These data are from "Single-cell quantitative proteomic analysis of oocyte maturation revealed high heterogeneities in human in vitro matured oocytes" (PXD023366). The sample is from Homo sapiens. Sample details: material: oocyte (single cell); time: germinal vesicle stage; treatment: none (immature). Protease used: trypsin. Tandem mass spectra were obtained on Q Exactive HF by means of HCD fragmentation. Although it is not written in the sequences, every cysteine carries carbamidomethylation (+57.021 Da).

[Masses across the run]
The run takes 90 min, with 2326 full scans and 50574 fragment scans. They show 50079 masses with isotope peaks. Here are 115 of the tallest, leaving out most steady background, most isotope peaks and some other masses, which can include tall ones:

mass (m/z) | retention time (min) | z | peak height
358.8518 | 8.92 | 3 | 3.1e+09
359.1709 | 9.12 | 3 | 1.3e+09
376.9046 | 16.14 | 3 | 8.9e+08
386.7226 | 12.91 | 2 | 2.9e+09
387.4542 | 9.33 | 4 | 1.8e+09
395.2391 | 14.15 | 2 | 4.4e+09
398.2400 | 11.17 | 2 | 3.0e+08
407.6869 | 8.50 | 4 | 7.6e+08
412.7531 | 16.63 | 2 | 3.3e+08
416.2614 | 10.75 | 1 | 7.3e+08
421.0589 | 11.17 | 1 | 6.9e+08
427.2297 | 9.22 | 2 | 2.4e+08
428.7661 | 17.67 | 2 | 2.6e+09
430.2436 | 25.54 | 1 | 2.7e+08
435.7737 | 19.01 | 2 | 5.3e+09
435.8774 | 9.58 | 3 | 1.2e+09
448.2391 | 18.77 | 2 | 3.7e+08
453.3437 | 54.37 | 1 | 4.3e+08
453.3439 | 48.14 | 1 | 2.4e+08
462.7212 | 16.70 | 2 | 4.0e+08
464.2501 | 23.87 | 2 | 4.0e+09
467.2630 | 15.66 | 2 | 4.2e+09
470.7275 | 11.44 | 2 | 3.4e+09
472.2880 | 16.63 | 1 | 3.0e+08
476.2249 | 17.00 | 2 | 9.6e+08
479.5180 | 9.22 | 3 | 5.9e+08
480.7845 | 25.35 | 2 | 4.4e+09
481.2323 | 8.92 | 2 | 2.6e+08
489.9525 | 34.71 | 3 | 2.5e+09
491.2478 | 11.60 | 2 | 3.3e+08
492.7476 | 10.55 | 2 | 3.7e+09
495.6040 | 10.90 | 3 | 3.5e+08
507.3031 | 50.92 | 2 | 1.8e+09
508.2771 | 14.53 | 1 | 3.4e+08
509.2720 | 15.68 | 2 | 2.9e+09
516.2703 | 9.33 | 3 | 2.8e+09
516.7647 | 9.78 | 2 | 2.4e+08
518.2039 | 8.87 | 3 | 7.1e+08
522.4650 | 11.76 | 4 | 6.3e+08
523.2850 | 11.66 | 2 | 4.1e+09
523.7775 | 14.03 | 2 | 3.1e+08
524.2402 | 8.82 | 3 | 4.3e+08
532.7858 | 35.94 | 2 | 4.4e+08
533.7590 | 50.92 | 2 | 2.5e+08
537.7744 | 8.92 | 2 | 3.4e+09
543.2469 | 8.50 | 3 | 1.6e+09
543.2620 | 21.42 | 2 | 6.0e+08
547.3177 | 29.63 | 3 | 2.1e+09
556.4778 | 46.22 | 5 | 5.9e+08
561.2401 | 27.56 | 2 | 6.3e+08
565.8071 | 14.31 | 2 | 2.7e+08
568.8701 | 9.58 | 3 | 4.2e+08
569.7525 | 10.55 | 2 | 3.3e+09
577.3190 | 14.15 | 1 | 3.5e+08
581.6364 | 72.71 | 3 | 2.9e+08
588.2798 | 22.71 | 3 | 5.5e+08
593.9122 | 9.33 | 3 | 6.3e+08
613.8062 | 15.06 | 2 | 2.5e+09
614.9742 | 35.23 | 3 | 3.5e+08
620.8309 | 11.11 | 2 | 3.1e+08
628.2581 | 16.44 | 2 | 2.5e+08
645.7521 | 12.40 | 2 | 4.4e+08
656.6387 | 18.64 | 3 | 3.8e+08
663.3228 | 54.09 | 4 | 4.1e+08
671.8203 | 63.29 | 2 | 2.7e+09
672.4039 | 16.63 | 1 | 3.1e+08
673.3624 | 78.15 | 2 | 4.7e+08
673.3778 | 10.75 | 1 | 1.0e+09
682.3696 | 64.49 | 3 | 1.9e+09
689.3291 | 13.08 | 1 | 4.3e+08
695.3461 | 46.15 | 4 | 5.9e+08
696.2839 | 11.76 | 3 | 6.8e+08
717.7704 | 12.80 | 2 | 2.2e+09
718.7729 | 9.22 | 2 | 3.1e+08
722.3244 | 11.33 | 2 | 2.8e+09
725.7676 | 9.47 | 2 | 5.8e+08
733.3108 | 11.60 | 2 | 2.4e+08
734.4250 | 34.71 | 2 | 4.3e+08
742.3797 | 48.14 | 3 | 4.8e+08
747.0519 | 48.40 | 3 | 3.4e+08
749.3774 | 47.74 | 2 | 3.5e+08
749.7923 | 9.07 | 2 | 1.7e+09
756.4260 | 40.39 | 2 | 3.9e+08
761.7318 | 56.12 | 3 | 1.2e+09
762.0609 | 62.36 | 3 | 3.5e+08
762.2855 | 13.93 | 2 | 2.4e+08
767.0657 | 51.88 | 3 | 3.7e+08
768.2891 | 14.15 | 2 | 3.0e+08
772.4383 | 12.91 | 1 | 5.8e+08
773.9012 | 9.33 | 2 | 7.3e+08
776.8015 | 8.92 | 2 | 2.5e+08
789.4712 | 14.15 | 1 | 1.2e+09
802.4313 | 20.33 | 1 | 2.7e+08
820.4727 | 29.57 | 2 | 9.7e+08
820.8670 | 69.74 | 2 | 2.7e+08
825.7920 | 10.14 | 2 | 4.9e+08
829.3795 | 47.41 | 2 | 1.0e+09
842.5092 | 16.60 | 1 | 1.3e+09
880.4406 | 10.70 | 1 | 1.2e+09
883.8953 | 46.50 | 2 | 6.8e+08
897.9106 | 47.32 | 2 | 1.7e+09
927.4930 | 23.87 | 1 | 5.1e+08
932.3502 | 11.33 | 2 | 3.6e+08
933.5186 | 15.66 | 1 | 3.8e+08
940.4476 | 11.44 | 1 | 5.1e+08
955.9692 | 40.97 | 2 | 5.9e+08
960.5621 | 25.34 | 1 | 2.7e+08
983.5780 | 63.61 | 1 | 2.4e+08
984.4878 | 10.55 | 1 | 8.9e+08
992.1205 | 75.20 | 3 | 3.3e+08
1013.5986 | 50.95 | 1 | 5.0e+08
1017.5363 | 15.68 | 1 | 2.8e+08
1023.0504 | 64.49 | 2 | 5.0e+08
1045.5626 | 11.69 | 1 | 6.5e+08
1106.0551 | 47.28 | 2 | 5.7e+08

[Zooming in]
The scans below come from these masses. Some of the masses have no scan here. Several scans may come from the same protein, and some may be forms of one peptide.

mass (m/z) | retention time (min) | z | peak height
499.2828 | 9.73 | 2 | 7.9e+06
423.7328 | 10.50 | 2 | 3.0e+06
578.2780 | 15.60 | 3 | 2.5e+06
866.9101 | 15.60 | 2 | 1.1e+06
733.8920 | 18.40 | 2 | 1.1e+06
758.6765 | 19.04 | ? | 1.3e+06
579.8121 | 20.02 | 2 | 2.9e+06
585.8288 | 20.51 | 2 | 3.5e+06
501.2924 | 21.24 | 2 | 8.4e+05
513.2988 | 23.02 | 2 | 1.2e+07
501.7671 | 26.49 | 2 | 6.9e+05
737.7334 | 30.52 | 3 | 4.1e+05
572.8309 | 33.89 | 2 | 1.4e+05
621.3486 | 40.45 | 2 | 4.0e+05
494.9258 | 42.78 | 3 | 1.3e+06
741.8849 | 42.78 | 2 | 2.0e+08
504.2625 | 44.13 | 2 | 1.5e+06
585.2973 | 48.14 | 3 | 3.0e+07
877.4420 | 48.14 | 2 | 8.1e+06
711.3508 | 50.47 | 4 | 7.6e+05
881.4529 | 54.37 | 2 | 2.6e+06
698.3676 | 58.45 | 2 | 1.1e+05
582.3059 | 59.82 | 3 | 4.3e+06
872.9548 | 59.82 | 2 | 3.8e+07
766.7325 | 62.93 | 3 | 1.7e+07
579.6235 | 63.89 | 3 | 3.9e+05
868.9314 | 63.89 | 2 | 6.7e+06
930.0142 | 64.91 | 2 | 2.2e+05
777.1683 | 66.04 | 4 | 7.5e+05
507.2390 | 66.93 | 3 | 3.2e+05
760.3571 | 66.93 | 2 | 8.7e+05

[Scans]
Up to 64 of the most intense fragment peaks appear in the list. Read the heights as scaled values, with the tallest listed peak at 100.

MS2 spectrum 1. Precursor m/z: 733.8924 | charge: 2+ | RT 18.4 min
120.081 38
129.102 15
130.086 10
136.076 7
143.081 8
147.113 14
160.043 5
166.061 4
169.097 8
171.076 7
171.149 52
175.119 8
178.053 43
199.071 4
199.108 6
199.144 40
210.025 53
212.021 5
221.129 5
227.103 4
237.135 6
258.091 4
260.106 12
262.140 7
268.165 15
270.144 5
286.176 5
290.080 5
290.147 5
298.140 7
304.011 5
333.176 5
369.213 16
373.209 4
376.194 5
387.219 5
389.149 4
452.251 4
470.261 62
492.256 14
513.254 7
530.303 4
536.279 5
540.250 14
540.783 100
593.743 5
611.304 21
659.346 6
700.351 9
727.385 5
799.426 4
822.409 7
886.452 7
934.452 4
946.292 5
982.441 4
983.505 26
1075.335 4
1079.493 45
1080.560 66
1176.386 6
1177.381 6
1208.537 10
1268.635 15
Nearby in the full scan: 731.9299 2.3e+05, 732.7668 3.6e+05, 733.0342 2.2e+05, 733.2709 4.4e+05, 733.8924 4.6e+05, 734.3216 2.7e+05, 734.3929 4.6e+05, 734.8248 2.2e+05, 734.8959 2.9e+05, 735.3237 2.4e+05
Suggested sequence: VVSTPPSVTEPPEK
Certainty: 99%
Protein: A-kinase anchor protein 1, mitochondrial (AKAP1, Q92667)
Explained peaks:
147.113,y1
373.209,y3
470.261,y4
700.351,y6
799.426,y7
886.452,y8
983.505,y9
492.256,y9++
1080.560,y10
540.783,y10++
1268.635,y12
199.144,b2
286.176,b3
387.219,b4
129.102,y1-H2O
130.086,y1-NH3
452.251,y4-H2O
268.165,b3-H2O
369.213,b4-H2O
171.149,a2
199.108,TP internal
227.103,EP internal
611.304,PPSVTE internal

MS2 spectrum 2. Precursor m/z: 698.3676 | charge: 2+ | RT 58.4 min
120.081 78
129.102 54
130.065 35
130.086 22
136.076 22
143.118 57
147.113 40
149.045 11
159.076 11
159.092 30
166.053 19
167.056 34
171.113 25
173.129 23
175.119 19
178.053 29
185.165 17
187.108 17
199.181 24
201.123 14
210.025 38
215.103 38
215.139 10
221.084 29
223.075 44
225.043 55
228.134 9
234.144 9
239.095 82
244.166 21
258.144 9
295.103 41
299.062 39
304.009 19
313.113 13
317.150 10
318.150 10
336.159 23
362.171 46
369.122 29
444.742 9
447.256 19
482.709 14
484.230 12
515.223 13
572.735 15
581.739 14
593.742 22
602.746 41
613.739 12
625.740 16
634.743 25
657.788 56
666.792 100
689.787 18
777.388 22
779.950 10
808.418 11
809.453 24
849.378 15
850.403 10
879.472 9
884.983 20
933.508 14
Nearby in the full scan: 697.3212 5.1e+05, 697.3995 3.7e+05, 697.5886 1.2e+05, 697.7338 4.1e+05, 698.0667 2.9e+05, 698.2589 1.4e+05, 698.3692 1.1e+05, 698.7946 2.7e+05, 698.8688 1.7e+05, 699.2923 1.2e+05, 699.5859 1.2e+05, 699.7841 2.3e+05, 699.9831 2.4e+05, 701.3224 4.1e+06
Suggested sequence: not identified

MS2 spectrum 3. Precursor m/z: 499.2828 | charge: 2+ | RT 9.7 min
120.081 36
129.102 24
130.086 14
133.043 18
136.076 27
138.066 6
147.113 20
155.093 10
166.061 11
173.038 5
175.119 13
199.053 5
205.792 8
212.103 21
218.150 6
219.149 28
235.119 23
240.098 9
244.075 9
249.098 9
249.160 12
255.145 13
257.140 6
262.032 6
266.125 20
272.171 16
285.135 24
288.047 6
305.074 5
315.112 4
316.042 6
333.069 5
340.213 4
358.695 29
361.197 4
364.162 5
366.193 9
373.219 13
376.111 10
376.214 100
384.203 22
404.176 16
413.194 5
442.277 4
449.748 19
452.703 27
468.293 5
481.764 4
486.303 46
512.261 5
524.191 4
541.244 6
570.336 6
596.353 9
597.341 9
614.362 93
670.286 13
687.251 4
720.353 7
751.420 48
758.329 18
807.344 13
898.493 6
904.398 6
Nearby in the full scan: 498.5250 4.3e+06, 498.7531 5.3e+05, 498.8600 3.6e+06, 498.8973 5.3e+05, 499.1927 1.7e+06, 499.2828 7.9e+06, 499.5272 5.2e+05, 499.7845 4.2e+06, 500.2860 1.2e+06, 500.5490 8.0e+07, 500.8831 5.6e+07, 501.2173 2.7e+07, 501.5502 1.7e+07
Suggested sequence: VFHRPWR
Certainty: 70%
Could also be: VFHPRWR (prob. 10%)
Two adjacent residues could be the other way round.
Protein: Isoform 2 of Lymphocyte antigen 75 (LY75, O60449-2) (or a close relative), if the peptide is right
Explained peaks for the leading candidate:
175.119,y1
361.197,y2
614.362,y4
751.420,y5
376.214,y5++
898.493,y6
449.748,y6++
384.203,b3
596.353,y4-H2O
597.341,y4-NH3
366.193,b3-H2O
219.149,a2
120.081,immonium F

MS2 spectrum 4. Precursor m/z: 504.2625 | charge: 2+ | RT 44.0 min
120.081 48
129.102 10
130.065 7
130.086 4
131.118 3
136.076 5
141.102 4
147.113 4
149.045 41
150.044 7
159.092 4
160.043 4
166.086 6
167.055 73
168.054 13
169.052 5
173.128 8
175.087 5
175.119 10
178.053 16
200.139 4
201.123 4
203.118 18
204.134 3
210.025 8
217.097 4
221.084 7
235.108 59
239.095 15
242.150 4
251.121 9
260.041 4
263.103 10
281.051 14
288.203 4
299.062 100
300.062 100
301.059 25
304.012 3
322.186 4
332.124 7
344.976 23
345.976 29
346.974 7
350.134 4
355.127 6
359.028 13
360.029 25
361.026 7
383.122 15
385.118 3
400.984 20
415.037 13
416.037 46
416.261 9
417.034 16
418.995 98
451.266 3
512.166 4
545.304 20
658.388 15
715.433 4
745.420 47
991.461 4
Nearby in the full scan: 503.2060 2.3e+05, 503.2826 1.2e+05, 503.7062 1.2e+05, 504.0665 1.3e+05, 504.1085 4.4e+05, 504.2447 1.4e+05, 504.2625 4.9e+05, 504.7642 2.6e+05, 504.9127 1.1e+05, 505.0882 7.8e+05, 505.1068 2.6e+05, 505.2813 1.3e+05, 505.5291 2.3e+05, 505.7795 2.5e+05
Suggested sequence: DFSLEQLR
Certainty: 99%
Protein: Membrane-associated progesterone receptor component 2 (PGRMC2, O15173)
Explained peaks:
175.119,y1
288.203,y2
416.261,y3
545.304,y4
658.388,y5
745.420,y6
263.103,b2
350.134,b3
332.124,b3-H2O
235.108,a2
120.081,immonium F

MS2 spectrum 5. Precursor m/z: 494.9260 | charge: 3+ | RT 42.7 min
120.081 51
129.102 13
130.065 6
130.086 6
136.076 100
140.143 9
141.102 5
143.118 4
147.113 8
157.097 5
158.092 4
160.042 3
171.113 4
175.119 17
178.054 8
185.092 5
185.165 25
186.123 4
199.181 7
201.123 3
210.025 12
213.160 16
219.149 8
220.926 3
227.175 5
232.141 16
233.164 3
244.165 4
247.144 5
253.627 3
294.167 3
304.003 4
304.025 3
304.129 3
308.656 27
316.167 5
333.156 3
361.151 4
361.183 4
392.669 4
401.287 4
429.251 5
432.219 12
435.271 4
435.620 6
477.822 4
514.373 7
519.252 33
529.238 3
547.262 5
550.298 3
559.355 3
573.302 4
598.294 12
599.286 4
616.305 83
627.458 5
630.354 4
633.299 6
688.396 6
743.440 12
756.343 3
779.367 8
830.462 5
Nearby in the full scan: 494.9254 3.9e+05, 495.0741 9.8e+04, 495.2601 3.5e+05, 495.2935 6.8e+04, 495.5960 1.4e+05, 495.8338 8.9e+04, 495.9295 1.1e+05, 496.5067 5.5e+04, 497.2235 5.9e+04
Suggested sequence: VLIGSSFYPSAEGR
Certainty: 99%
Protein: Inactive protein-arginine deiminase type-6 (PADI6, Q6TGC4)
Explained peaks:
175.119,y1
232.141,y2
361.183,y3
432.219,y4
519.252,y5
616.305,y6
308.656,y6++
779.367,y7
213.160,b2
158.092,y1-NH3
598.294,y6-H2O
185.165,a2
143.118,IG-CO internal
157.097,PS-CO internal
171.113,IG internal
185.092,PS internal
199.181,LI-CO internal
227.175,LI internal
120.081,immonium F
136.076,immonium Y

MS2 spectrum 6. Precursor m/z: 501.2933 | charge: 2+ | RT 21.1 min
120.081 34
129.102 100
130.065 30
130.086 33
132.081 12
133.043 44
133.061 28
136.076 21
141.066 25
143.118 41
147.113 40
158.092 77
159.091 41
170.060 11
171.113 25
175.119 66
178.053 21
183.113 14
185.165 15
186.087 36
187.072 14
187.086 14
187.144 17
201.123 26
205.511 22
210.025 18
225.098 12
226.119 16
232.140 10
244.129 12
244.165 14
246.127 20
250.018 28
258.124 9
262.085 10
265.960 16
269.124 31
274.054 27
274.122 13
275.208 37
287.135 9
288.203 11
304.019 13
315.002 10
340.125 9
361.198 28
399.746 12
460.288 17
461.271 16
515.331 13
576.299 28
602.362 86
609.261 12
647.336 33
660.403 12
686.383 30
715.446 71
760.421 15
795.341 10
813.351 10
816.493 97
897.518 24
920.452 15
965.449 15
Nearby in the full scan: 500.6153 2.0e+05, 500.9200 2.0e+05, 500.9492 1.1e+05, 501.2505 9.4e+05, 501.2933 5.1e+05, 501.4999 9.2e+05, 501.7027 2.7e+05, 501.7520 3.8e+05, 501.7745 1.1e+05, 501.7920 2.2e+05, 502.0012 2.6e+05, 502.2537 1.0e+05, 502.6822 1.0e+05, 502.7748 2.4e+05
Suggested sequence: NATLSQVLR
Certainty: 99%
Protein: Protein FAM114A2 (FAM114A2, Q9NRY5)
Explained peaks:
175.119,y1
288.203,y2
515.331,y4
602.362,y5
715.446,y6
816.493,y7
186.087,b2
287.135,b3
399.746,y7-H2O++
269.124,b3-H2O
158.092,a2

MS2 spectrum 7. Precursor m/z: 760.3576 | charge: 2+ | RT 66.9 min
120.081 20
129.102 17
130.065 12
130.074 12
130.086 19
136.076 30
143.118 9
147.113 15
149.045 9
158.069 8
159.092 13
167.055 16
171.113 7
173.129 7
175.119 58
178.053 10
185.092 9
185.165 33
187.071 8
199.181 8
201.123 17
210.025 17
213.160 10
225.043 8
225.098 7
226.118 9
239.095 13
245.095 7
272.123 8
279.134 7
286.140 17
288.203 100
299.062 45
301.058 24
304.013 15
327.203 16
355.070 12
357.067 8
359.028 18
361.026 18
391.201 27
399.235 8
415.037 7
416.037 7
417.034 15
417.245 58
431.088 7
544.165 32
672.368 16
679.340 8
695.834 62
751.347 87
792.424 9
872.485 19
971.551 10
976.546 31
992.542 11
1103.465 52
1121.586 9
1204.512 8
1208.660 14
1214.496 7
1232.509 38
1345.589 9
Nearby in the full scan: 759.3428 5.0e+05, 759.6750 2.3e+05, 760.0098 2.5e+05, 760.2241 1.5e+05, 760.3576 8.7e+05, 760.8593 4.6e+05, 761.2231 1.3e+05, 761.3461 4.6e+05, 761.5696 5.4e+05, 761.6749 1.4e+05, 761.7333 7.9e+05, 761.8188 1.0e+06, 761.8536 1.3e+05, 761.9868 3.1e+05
Suggested sequence: EGYGDALLFDELR + a sodium ion in place of a proton (+21.982 Da) (site open)
Certainty: 90%
Protein: Inactive protein-arginine deiminase type-6 (PADI6, Q6TGC4)
Explained peaks:
175.119,y1
288.203,y2
417.245,y3
679.340,y5
792.424,y6
976.546,y8
695.834,y12++
187.071,b2
544.165,b5
1103.465,b10
1232.509,b11
1345.589,b12
399.235,y3-H2O
1214.496,b11-H2O
1204.512,a11
751.347,precursor-H2O++
120.081,immonium F
136.076,immonium Y

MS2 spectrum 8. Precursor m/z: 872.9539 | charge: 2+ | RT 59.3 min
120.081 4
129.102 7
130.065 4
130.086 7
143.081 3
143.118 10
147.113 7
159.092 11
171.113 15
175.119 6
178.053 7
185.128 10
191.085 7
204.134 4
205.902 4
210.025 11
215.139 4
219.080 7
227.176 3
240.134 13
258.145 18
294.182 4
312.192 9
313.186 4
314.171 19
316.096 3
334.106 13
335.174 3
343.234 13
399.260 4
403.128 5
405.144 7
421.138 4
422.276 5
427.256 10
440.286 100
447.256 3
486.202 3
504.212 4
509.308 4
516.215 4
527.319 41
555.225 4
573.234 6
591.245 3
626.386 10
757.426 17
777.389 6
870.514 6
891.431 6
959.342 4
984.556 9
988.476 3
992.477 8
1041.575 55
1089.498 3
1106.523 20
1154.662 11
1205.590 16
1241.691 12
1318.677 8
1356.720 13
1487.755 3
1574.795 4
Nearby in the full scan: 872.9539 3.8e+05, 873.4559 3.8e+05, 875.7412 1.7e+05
Suggested sequence: VASMDSIGNLMVSPPVK
Certainty: 99%
Protein: Inactive protein-arginine deiminase type-6 (PADI6, Q6TGC4)
Explained peaks:
147.113,y1
343.234,y3
440.286,y4
527.319,y5
626.386,y6
757.426,y7
870.514,y8
984.556,y9
1041.575,y10
1154.662,y11
1241.691,y12
1356.720,y13
1487.755,y14
1574.795,y15
171.113,b2
258.145,b3
504.212,b5
591.245,b6
988.476,b10
129.102,y1-H2O
130.086,y1-NH3
422.276,y4-H2O
509.308,y5-H2O
240.134,b3-H2O
486.202,b5-H2O
573.234,b6-H2O
143.118,a2
191.085,SM-CO internal
219.080,SM internal
294.182,PPV internal
316.096,SMD-H2O internal
334.106,SMD internal
405.144,ASMD internal
421.138,SMDS internal

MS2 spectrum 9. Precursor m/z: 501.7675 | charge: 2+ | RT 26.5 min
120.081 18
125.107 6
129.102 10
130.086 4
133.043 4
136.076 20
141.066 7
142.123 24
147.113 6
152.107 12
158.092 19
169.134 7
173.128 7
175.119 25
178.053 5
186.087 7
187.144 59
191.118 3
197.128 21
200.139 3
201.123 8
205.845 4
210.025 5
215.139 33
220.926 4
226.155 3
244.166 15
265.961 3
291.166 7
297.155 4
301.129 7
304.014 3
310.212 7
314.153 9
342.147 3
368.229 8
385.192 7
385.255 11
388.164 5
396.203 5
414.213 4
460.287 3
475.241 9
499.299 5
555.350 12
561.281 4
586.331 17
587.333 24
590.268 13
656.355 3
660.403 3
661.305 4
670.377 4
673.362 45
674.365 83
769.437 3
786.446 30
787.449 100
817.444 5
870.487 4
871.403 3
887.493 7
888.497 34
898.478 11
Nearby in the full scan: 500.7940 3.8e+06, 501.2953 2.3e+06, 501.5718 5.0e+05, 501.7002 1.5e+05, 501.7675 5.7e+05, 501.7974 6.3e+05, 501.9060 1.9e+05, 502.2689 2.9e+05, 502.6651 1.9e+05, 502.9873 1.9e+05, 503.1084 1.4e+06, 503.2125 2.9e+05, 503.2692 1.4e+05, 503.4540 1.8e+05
Suggested sequence: NAFDPTLPK
Certainty: 90%
Protein: Oxaloacetate tautomerase FAHD2A, mitochondrial (FAHD2A, Q96GK7) (or a close relative)
Explained peaks:
147.113,y1
244.166,y2
555.350,y5
670.377,y6
817.444,y7
186.087,b2
129.102,y1-H2O
130.086,y1-NH3
226.155,y2-H2O
158.092,a2
120.081,immonium F

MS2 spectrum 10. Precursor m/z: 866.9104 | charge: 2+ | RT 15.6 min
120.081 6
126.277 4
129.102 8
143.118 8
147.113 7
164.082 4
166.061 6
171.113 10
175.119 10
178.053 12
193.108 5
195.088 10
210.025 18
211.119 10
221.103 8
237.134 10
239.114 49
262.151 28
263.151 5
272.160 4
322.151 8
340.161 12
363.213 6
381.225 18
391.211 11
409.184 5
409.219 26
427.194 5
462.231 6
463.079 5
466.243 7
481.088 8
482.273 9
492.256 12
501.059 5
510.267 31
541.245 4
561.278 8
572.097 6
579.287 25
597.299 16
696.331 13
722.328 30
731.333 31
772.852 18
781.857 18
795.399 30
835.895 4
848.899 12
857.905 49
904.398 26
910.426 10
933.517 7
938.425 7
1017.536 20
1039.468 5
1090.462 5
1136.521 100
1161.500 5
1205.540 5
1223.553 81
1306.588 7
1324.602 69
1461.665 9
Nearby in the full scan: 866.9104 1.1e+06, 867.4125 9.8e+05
Suggested sequence: AVTHTSPEDVSFAESR
Certainty: 99%
Protein: Tubulin-specific chaperone D (TBCD, Q9BTW9)
Explained peaks:
175.119,y1
262.151,y2
462.231,y4
696.331,y6
795.399,y7
910.426,y8
1039.468,y9
1136.521,y10
1223.553,y11
1324.602,y12
1461.665,y13
731.333,y13++
781.857,y14++
171.113,b2
272.160,b3
409.219,b4
510.267,b5
597.299,b6
938.425,b9
1205.540,y11-H2O
1306.588,y12-H2O
722.328,y13-H2O++
772.852,y14-H2O++
391.211,b4-H2O
492.256,b5-H2O
579.287,b6-H2O
143.118,a2
381.225,a4
482.273,a5
857.905,precursor-H2O++
211.119,TH-CO internal
221.103,TH-H2O internal
239.114,TH internal
322.151,THT-H2O internal
340.161,THT internal
427.194,THTS internal
120.081,immonium F

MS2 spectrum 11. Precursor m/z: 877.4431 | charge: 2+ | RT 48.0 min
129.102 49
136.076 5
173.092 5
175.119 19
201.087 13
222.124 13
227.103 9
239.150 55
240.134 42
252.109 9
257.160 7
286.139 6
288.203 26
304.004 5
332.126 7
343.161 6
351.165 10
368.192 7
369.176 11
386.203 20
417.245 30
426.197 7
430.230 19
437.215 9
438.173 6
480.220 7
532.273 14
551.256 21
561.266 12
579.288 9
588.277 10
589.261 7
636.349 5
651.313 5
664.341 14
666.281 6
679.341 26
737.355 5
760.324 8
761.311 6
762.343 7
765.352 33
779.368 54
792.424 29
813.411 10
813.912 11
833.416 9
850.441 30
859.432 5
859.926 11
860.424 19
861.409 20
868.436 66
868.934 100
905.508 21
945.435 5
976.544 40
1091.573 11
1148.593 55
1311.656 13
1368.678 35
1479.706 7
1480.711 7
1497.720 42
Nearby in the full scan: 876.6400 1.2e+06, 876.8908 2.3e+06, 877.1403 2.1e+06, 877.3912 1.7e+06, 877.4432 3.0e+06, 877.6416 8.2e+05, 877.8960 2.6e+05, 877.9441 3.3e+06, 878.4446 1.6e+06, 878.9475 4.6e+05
Compared with scan 7, the neutral mass is about 234.17 Da heavier. Recurring here: that scan's y1, y2, y3, y5, y6 and y8.
Suggested sequence: QKEGYGDALLFDELR
Certainty: 99%
Protein: Inactive protein-arginine deiminase type-6 (PADI6, Q6TGC4)
Explained peaks:
175.119,y1
288.203,y2
417.245,y3
532.273,y4
679.341,y5
792.424,y6
905.508,y7
976.544,y8
1091.573,y9
1148.593,y10
1311.656,y11
1368.678,y12
1497.720,y13
813.411,y14++
257.160,b2
386.203,b3
1479.706,y13-H2O
239.150,b2-H2O
240.134,b2-NH3
368.192,b3-H2O
369.176,b3-NH3
426.197,b4-NH3
588.277,b5-H2O
589.261,b5-NH3
760.324,b7-H2O
761.311,b7-NH3
945.435,b9-NH3
868.436,precursor-H2O++
868.934,precursor-NH3++
136.076,immonium Y
813.912,y14++ isotope
1480.711,y13-H2O isotope

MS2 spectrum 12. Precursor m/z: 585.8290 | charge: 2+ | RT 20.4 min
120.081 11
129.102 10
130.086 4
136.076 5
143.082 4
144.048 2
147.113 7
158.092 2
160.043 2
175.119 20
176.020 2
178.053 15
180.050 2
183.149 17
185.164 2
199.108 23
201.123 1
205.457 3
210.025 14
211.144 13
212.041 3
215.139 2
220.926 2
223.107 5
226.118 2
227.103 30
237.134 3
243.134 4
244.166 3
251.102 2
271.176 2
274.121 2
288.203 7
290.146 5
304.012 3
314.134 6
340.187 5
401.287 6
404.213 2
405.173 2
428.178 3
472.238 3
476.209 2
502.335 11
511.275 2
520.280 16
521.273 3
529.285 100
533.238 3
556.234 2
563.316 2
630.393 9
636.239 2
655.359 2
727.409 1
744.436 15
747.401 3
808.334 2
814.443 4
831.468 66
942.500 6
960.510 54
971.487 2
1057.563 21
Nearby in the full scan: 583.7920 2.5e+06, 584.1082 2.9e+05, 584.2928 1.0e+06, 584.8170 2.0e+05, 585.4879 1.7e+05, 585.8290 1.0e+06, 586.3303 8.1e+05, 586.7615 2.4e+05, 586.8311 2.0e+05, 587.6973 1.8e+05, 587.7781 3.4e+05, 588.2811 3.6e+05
Suggested sequence: LPESNQTLLR
Certainty: 99%
Protein: Tubulin-specific chaperone D (TBCD, Q9BTW9)
Explained peaks:
175.119,y1
288.203,y2
401.287,y3
502.335,y4
630.393,y5
744.436,y6
831.468,y7
960.510,y8
1057.563,y9
529.285,y9++
211.144,b2
340.187,b3
158.092,y1-NH3
271.176,y2-NH3
727.409,y6-NH3
814.443,y7-NH3
942.500,y8-H2O
520.280,y9-H2O++
183.149,a2
199.108,PE-CO internal
215.139,TL internal
227.103,PE internal
314.134,PES internal
428.178,PESN internal
556.234,PESNQ internal

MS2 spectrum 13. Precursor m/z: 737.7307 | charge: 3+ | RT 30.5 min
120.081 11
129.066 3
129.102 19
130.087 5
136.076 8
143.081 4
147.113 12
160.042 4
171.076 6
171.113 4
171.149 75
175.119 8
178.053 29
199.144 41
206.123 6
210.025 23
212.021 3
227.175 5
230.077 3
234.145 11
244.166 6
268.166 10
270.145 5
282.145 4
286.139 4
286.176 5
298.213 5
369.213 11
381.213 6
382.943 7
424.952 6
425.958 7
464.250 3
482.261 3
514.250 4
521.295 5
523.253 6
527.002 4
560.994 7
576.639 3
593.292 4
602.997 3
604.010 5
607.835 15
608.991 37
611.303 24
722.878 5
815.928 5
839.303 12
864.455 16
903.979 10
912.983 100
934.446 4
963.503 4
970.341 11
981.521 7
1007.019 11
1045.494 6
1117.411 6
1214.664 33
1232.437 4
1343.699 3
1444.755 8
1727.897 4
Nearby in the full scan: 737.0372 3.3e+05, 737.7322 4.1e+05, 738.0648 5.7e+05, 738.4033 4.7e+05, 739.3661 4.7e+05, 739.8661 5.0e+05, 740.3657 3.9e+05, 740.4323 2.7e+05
Against scan 1, this peptide measures about 744.40 Da heavier. The peaks in common include that scan's b2, b3 and y1. Shifted by that mass, divided by the ion's charge: scan 1's y4 to 1214.664 (y11 here), y6 to 1444.755 (y13 here), y9 to 1727.897 (y16 here), y9++ to 864.455 (y16++ here), y10++ to 912.983 (y17++ here).
Suggested sequence: VVSTPPSVTEPPEKELSTVSK
Certainty: 99%
Protein: A-kinase anchor protein 1, mitochondrial (AKAP1, Q92667)
Explained peaks:
147.113,y1
234.145,y2
521.295,y5
1214.664,y11
607.835,y11++
1343.699,y12
1444.755,y13
722.878,y13++
815.928,y15++
1727.897,y16
864.455,y16++
912.983,y17++
963.503,y18++
1007.019,y19++
199.144,b2
286.176,b3
129.102,y1-H2O
130.087,y1-NH3
903.979,y17-H2O++
268.166,b3-H2O
369.213,b4-H2O
171.149,a2
282.145,PPS internal
286.139,STP internal
381.213,PPSV internal
482.261,PPSVT internal
514.250,PSVTE internal
611.303,PPSVTE internal
Likely also present: GANDFMCDEMER, charge 2, m/z 737.78; its peaks: b2 129.066, y1 175.119, y6 839.303, y7 970.341, y8 1117.411, y9 1232.437

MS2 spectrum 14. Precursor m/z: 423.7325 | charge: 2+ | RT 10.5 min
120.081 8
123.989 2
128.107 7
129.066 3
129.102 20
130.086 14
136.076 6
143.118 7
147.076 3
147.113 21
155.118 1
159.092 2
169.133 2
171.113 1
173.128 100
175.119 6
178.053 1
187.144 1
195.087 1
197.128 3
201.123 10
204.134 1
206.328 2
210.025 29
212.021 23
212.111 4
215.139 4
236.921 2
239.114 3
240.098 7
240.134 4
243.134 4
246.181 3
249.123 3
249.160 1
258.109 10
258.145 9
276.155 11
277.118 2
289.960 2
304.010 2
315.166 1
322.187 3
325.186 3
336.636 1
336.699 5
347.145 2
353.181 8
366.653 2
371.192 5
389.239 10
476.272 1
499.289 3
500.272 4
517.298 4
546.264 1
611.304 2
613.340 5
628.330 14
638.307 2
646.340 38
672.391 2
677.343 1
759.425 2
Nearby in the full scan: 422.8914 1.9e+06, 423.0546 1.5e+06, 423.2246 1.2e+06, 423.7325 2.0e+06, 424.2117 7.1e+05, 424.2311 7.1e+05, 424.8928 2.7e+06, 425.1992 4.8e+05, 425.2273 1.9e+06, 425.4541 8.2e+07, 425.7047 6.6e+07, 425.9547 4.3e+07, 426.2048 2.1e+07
Suggested sequence: SIEQLEK
Certainty: 90%
Protein: Glycerol-3-phosphate dehydrogenase [NAD(+)], cytoplasmic (GPD1, P21695)
Explained peaks:
147.113,y1
276.155,y2
389.239,y3
517.298,y4
646.340,y5
759.425,y6
201.123,b2
129.102,y1-H2O
130.086,y1-NH3
258.145,y2-H2O
499.289,y4-H2O
500.272,y4-NH3
628.330,y5-H2O
173.128,a2
215.139,IE-CO internal
240.098,EQ-H2O internal
243.134,IE internal
258.109,EQ internal
353.181,IEQ-H2O internal
371.192,IEQ internal

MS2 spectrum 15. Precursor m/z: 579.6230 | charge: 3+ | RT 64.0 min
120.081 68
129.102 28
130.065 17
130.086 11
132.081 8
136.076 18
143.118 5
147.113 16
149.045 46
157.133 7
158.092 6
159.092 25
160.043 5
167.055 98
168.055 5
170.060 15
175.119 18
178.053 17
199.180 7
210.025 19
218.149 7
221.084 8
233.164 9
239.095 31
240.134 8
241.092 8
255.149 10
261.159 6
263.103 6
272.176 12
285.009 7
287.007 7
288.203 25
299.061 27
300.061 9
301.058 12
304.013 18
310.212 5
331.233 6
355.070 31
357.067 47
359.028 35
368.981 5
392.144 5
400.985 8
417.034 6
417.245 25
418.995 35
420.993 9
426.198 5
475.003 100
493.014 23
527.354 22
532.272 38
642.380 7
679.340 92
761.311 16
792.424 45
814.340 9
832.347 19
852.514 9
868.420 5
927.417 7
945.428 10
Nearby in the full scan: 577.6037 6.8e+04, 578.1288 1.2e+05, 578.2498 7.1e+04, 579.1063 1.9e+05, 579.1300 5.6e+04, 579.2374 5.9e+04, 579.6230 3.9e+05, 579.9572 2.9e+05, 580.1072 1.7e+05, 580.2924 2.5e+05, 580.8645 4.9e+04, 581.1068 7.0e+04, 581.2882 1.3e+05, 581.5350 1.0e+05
Relative to scan 11, this peptide measures about 17.02 Da lighter. Recurring here: scan 11's y1, y2, y3, y4, y5 and y6. Shifted by that mass: scan 11's b2 to 240.134.
Suggested sequence: [Gln->pyro-Glu]-QKEGYGDALLFDELR
Certainty: 99%
Protein: Inactive protein-arginine deiminase type-6 (PADI6, Q6TGC4)
Explained peaks:
175.119,y1
288.203,y2
417.245,y3
532.272,y4
679.340,y5
792.424,y6
240.134,b2
426.198,b4
761.311,b7
832.347,b8
945.428,b9
158.092,y1-NH3
814.340,b8-H2O
927.417,b9-H2O
392.144,FDE internal
120.081,immonium F
136.076,immonium Y
Likely also present: WLDLKDNPLDPVLAK, charge 3, m/z 579.66; its peaks: y1 147.113, y2 218.149, y3 331.233, y5 527.354, y6 642.380, y8 852.514

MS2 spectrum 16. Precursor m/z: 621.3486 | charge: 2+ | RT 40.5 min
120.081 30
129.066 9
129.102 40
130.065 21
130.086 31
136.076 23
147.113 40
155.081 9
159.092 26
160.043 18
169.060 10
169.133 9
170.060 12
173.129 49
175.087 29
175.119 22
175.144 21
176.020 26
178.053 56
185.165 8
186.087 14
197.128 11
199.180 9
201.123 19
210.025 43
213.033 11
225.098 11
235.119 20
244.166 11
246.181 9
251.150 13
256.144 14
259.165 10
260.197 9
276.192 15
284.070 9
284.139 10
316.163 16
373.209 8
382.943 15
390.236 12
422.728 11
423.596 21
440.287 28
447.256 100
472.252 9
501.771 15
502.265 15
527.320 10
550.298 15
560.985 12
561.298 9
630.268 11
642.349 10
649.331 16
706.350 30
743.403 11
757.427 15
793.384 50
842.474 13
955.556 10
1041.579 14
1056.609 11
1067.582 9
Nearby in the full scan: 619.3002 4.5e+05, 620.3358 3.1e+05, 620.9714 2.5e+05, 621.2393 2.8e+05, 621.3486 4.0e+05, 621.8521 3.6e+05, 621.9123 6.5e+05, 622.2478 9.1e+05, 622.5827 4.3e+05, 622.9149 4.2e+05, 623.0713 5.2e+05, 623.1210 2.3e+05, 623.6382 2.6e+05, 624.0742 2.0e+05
Compared with scan 8, this peptide measures about 503.21 Da lighter. Shared peaks include scan 8's y1, y4, y5, y7 and y10.
Suggested sequence: SIGNLMVSPPVK
Certainty: 99%
Protein: Inactive protein-arginine deiminase type-6 (PADI6, Q6TGC4)
Explained peaks:
147.113,y1
246.181,y2
440.287,y4
527.320,y5
757.427,y7
1041.579,y10
201.123,b2
129.102,y1-H2O
130.086,y1-NH3
173.129,a2

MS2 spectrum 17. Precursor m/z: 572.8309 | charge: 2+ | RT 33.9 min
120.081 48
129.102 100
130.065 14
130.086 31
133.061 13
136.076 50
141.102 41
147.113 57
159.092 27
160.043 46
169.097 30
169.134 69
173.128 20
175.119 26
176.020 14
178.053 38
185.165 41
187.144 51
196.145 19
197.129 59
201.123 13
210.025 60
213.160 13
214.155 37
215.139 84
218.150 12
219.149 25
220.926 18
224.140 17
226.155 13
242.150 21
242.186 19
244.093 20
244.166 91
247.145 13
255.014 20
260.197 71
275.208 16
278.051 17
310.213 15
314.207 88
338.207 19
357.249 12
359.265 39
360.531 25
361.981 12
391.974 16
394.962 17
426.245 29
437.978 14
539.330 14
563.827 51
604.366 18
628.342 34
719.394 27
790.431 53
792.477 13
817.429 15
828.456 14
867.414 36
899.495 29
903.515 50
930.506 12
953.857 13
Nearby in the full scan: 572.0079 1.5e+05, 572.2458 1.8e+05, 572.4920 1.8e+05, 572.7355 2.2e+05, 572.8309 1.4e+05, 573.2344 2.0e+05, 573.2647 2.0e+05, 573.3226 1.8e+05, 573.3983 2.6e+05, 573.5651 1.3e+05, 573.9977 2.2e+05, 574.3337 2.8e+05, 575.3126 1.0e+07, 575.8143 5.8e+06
Suggested sequence: QLLADESLKK
Certainty: 99%
Protein: Inactive protein-arginine deiminase type-6 (PADI6, Q6TGC4)
Explained peaks:
147.113,y1
275.208,y2
604.366,y5
719.394,y6
790.431,y7
903.515,y8
242.150,b2
129.102,y1-H2O
130.086,y1-NH3
224.140,b2-H2O
338.207,b3-NH3
214.155,a2
563.827,precursor-H2O++

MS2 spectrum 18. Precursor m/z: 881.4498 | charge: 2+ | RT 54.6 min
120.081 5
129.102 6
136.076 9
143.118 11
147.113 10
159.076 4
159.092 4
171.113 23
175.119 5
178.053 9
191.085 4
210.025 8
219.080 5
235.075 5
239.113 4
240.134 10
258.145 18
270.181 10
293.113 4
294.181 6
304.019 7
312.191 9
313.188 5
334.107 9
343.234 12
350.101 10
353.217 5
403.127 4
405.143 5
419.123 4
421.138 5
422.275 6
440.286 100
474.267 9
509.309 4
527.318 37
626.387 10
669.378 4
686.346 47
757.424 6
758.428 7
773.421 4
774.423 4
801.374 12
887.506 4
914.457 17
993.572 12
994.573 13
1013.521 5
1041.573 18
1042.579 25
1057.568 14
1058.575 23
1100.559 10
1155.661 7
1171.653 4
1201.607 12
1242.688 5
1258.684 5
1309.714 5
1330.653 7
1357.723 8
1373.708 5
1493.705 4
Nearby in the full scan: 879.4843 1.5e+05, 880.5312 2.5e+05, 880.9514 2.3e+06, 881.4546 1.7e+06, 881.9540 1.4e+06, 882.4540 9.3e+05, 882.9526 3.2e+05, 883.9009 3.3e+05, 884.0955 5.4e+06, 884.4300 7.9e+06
Suggested sequence: VASM[Oxidation]DSIGNLMVSPPVK at M+1
Certainty: 70%
Protein: Inactive protein-arginine deiminase type-6 (PADI6, Q6TGC4), if the peptide is right
Explained peaks:
147.113,y1
343.234,y3
440.286,y4
527.318,y5
626.387,y6
757.424,y7
1041.573,y10
171.113,b2
258.145,b3
129.102,y1-H2O
422.275,y4-H2O
509.309,y5-H2O
240.134,b3-H2O
143.118,a2
294.181,PPV internal
350.101,SM[Oxidation]D internal
421.138,ASM[Oxidation]D internal
758.428,y7 isotope
1042.579,y10 isotope

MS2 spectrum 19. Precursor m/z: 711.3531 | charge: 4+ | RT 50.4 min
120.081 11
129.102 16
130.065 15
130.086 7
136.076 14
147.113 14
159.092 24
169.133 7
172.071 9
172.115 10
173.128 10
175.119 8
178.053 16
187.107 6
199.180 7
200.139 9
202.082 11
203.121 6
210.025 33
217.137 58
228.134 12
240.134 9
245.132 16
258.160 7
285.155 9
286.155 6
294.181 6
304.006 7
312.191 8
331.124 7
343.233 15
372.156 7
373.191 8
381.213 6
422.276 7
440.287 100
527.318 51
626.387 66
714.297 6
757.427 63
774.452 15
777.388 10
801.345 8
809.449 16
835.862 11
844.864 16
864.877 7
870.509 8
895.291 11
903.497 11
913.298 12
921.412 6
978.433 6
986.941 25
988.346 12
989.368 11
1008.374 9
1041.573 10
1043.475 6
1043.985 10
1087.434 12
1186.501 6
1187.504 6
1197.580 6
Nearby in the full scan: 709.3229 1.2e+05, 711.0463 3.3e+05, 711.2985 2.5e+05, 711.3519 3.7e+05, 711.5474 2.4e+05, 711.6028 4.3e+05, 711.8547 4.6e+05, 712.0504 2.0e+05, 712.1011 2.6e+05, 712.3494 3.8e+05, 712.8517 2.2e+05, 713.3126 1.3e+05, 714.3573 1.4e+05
Relative to scan 8, this peptide measures about 1097.49 Da heavier. Recurring here: that scan's y1, y3, y4, y5, y6, y7, y8 and y10.
Suggested sequence: MIQDTEDHKVASMDSIGNLMVSPPVK
Certainty: 99%
Protein: Inactive protein-arginine deiminase type-6 (PADI6, Q6TGC4)
Explained peaks:
147.113,y1
343.233,y3
440.287,y4
527.318,y5
626.387,y6
757.427,y7
870.509,y8
1041.573,y10
245.132,b2
373.191,b3
801.345,b14++
844.864,b15++
986.941,b18++
1043.475,b19++
129.102,y1-H2O
130.086,y1-NH3
422.276,y4-H2O
835.862,b15-H2O++
921.412,b17-NH3++
978.433,b18-NH3++
217.137,a2
172.071,GN internal
187.107,VS internal
200.139,NL-CO internal
228.134,NL internal
285.155,IGN internal
294.181,PPV internal
381.213,VSPP internal
1043.985,b19++ isotope

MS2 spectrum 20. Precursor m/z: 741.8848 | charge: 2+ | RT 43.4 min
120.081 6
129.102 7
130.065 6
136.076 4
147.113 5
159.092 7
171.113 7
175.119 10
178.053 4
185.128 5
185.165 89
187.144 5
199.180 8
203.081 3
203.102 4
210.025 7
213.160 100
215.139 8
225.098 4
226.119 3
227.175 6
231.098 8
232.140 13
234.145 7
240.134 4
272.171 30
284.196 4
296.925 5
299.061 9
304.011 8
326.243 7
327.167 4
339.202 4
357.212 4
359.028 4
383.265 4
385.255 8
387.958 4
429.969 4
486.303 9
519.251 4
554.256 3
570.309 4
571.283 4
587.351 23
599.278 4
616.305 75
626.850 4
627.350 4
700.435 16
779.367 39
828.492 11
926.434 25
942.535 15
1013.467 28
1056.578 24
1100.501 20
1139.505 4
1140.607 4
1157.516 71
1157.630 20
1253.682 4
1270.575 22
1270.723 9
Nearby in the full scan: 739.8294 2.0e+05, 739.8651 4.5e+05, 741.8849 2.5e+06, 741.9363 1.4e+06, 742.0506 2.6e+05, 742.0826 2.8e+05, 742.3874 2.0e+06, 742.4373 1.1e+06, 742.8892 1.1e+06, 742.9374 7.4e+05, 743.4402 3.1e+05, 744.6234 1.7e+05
Same neutral mass as scan 5, in a different charge state. Shared peaks include that scan's b2, y1, y2, y5, y6 and y7.
Suggested sequence: VLIGSSFYPSAEGR
Certainty: 99%
Protein: Inactive protein-arginine deiminase type-6 (PADI6, Q6TGC4)
Explained peaks:
175.119,y1
232.140,y2
519.251,y5
616.305,y6
779.367,y7
926.434,y8
1013.467,y9
1100.501,y10
1157.516,y11
213.160,b2
326.243,b3
383.265,b4
599.278,y6-NH3
1139.505,y11-H2O
185.165,a2
171.113,IG internal
199.180,LI-CO internal
227.175,LI internal
284.196,LIG internal
120.081,immonium F
136.076,immonium Y

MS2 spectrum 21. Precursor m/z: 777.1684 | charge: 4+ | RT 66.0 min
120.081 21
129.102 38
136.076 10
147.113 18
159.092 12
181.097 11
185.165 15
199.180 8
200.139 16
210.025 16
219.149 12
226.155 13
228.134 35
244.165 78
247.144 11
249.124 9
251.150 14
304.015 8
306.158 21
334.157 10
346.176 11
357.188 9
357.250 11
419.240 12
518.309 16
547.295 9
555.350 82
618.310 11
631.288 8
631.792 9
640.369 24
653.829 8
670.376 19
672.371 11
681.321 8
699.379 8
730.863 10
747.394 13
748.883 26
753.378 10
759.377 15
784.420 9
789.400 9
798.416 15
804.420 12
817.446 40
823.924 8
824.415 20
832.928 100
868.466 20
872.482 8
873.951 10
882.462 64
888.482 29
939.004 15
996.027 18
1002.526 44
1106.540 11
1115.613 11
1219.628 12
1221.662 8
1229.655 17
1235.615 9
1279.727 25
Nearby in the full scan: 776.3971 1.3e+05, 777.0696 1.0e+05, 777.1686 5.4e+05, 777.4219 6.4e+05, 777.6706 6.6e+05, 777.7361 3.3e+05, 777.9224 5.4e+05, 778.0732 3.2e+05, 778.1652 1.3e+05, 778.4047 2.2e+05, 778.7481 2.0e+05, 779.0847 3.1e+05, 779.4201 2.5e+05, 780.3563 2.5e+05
Compared with scan 9, the neutral mass is about 2103.12 Da heavier. Shared peaks include that scan's y1, y2, y5, y6 and y7.
Suggested sequence: APHLVGPHLGLETGNGGGVINLNAFDPTLPK
Certainty: 99%
Protein: Oxaloacetate tautomerase FAHD2A, mitochondrial (FAHD2A, Q96GK7) (or a close relative)
Explained peaks:
147.113,y1
244.165,y2
357.250,y3
555.350,y5
670.376,y6
817.446,y7
888.482,y8
1002.526,y9
1115.613,y10
1229.655,y11
306.158,b3
419.240,b4
518.309,b5
747.394,b15++
804.420,b17++
832.928,b18++
882.462,b19++
939.004,b20++
996.027,b21++
129.102,y1-H2O
226.155,y2-H2O
823.924,b18-H2O++
824.415,b18-NH3++
873.951,b19-NH3++
200.139,IN-CO internal
228.134,IN internal
251.150,HL internal
120.081,immonium F

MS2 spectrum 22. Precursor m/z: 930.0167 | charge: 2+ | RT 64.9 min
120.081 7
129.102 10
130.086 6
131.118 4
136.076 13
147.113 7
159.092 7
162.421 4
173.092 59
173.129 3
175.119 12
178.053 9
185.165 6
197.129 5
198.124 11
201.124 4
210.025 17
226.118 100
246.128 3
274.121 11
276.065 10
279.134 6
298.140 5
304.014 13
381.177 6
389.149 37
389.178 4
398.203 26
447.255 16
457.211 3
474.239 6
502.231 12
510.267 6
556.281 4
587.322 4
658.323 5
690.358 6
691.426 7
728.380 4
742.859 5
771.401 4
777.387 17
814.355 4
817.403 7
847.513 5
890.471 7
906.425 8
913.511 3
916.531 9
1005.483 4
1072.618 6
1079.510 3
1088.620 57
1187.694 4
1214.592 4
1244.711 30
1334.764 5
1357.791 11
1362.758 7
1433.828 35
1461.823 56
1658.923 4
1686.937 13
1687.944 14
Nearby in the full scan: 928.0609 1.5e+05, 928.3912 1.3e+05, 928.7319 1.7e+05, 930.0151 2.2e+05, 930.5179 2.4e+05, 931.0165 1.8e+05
Suggested sequence: LCDLLGVPRPQLVPQPG
Certainty: 99%
Protein: Tubulin-specific chaperone D (TBCD, Q9BTW9)
Explained peaks:
173.092,y2
398.203,y4
1088.620,y10
1187.694,y11
1244.711,y12
1357.791,y13
274.121,b2
389.149,b3
502.231,b4
771.401,b7
1362.758,b12
1461.823,b13
1686.937,b15
381.177,y4-NH3
246.128,a2
474.239,a4
1334.764,a12
1433.828,a13
197.129,VP internal
198.124,PQ-CO internal
226.118,PQ internal
276.065,CD internal
691.426,PRPQLV internal
1687.944,b15 isotope

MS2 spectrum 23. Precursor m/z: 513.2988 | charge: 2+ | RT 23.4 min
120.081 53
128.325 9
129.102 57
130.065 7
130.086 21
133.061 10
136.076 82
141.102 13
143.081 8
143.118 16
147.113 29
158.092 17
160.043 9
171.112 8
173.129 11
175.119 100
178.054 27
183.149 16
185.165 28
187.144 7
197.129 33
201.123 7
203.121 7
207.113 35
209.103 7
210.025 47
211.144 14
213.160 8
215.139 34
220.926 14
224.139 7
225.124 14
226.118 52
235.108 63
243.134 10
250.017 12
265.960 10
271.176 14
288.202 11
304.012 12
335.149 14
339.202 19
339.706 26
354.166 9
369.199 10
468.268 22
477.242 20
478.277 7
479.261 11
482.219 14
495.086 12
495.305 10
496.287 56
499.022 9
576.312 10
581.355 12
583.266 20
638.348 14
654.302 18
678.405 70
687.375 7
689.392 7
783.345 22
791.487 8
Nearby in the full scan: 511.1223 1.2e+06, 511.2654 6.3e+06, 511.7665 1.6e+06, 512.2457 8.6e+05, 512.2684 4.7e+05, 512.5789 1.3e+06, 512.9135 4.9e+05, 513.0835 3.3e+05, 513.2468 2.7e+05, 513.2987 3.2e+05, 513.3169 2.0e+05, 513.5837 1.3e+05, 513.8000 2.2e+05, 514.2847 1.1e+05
Suggested sequence: YALPLVGHR
Certainty: 99%
Protein: Protein disulfide-isomerase A4 (PDIA4, P13667)
Explained peaks:
175.119,y1
369.199,y3
468.268,y4
581.355,y5
678.405,y6
339.706,y6++
791.487,y7
235.108,b2
158.092,y1-NH3
207.113,a2
136.076,immonium Y

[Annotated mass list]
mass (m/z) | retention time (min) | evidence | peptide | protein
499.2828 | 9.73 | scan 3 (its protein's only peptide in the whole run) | VFHRPWR (uncertain) | LY75 (or a close relative), if the peptide is right (rests on one peptide)
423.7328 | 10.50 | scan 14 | SIEQLEK | GPD1
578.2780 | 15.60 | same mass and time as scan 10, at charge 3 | AVTHTSPEDVSFAESR | TBCD
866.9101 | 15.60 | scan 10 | AVTHTSPEDVSFAESR | TBCD
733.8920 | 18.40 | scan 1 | VVSTPPSVTEPPEK | AKAP1
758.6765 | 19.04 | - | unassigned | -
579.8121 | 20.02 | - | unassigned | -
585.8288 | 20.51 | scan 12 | LPESNQTLLR | TBCD
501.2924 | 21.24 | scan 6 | NATLSQVLR | FAM114A2
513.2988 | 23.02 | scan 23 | YALPLVGHR | PDIA4
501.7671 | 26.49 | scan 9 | NAFDPTLPK | FAHD2A (or a close relative)
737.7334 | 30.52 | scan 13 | VVSTPPSVTEPPEKELSTVSK | AKAP1
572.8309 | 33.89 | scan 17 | QLLADESLKK | PADI6
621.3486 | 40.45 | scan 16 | SIGNLMVSPPVK | PADI6
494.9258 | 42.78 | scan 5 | VLIGSSFYPSAEGR | PADI6
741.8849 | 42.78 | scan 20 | VLIGSSFYPSAEGR | PADI6
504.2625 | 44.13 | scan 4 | DFSLEQLR | PGRMC2
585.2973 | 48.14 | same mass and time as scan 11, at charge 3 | QKEGYGDALLFDELR | PADI6
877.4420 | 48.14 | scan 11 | QKEGYGDALLFDELR | PADI6
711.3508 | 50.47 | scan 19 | MIQDTEDHKVASMDSIGNLMVSPPVK | PADI6
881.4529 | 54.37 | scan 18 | VASM[Oxidation]DSIGNLMVSPPVK at M+1 (uncertain) | PADI6, if the peptide is right
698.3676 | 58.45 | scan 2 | unassigned | -
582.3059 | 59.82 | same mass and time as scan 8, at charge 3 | VASMDSIGNLMVSPPVK | PADI6
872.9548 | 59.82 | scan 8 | VASMDSIGNLMVSPPVK | PADI6
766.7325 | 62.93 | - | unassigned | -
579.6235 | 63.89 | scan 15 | [Gln->pyro-Glu]-QKEGYGDALLFDELR | PADI6
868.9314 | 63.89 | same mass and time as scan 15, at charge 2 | [Gln->pyro-Glu]-QKEGYGDALLFDELR | PADI6
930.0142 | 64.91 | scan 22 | LCDLLGVPRPQLVPQPG | TBCD
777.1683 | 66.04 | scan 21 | APHLVGPHLGLETGNGGGVINLNAFDPTLPK | FAHD2A (or a close relative)
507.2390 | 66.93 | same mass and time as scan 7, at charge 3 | EGYGDALLFDELR and a sodium ion in place of a proton (+21.982 Da), position not fixed by the fragments | PADI6
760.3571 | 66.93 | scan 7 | EGYGDALLFDELR, carrying a sodium ion in place of a proton (+21.982 Da) at an undetermined site | PADI6

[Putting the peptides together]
- Scans 1 and 13: 2 peptides of A-kinase anchor protein 1, mitochondrial (AKAP1, Q92667). These scans cover residues 67-87 of its 903 residues.
- Scans 5, 7, 8, 11, 15, 16, 17, 19 and 20: 7 peptides of Inactive protein-arginine deiminase type-6 (PADI6, Q6TGC4). These scans cover residues 401-426, 437-450, 518-532 and 548-557 of its 694 residues. Scan 18 may belong here too.
- Scans 9 and 21: 2 peptides of Oxaloacetate tautomerase FAHD2A, mitochondrial (FAHD2A, Q96GK7). These scans cover residues 34-64 of its 314 residues. Each could also come from a close relative.
- Scans 10, 12 and 22: 3 peptides of Tubulin-specific chaperone D (TBCD, Q9BTW9). These scans cover residues 285-294, 800-815 and 1174-1190 of its 1192 residues.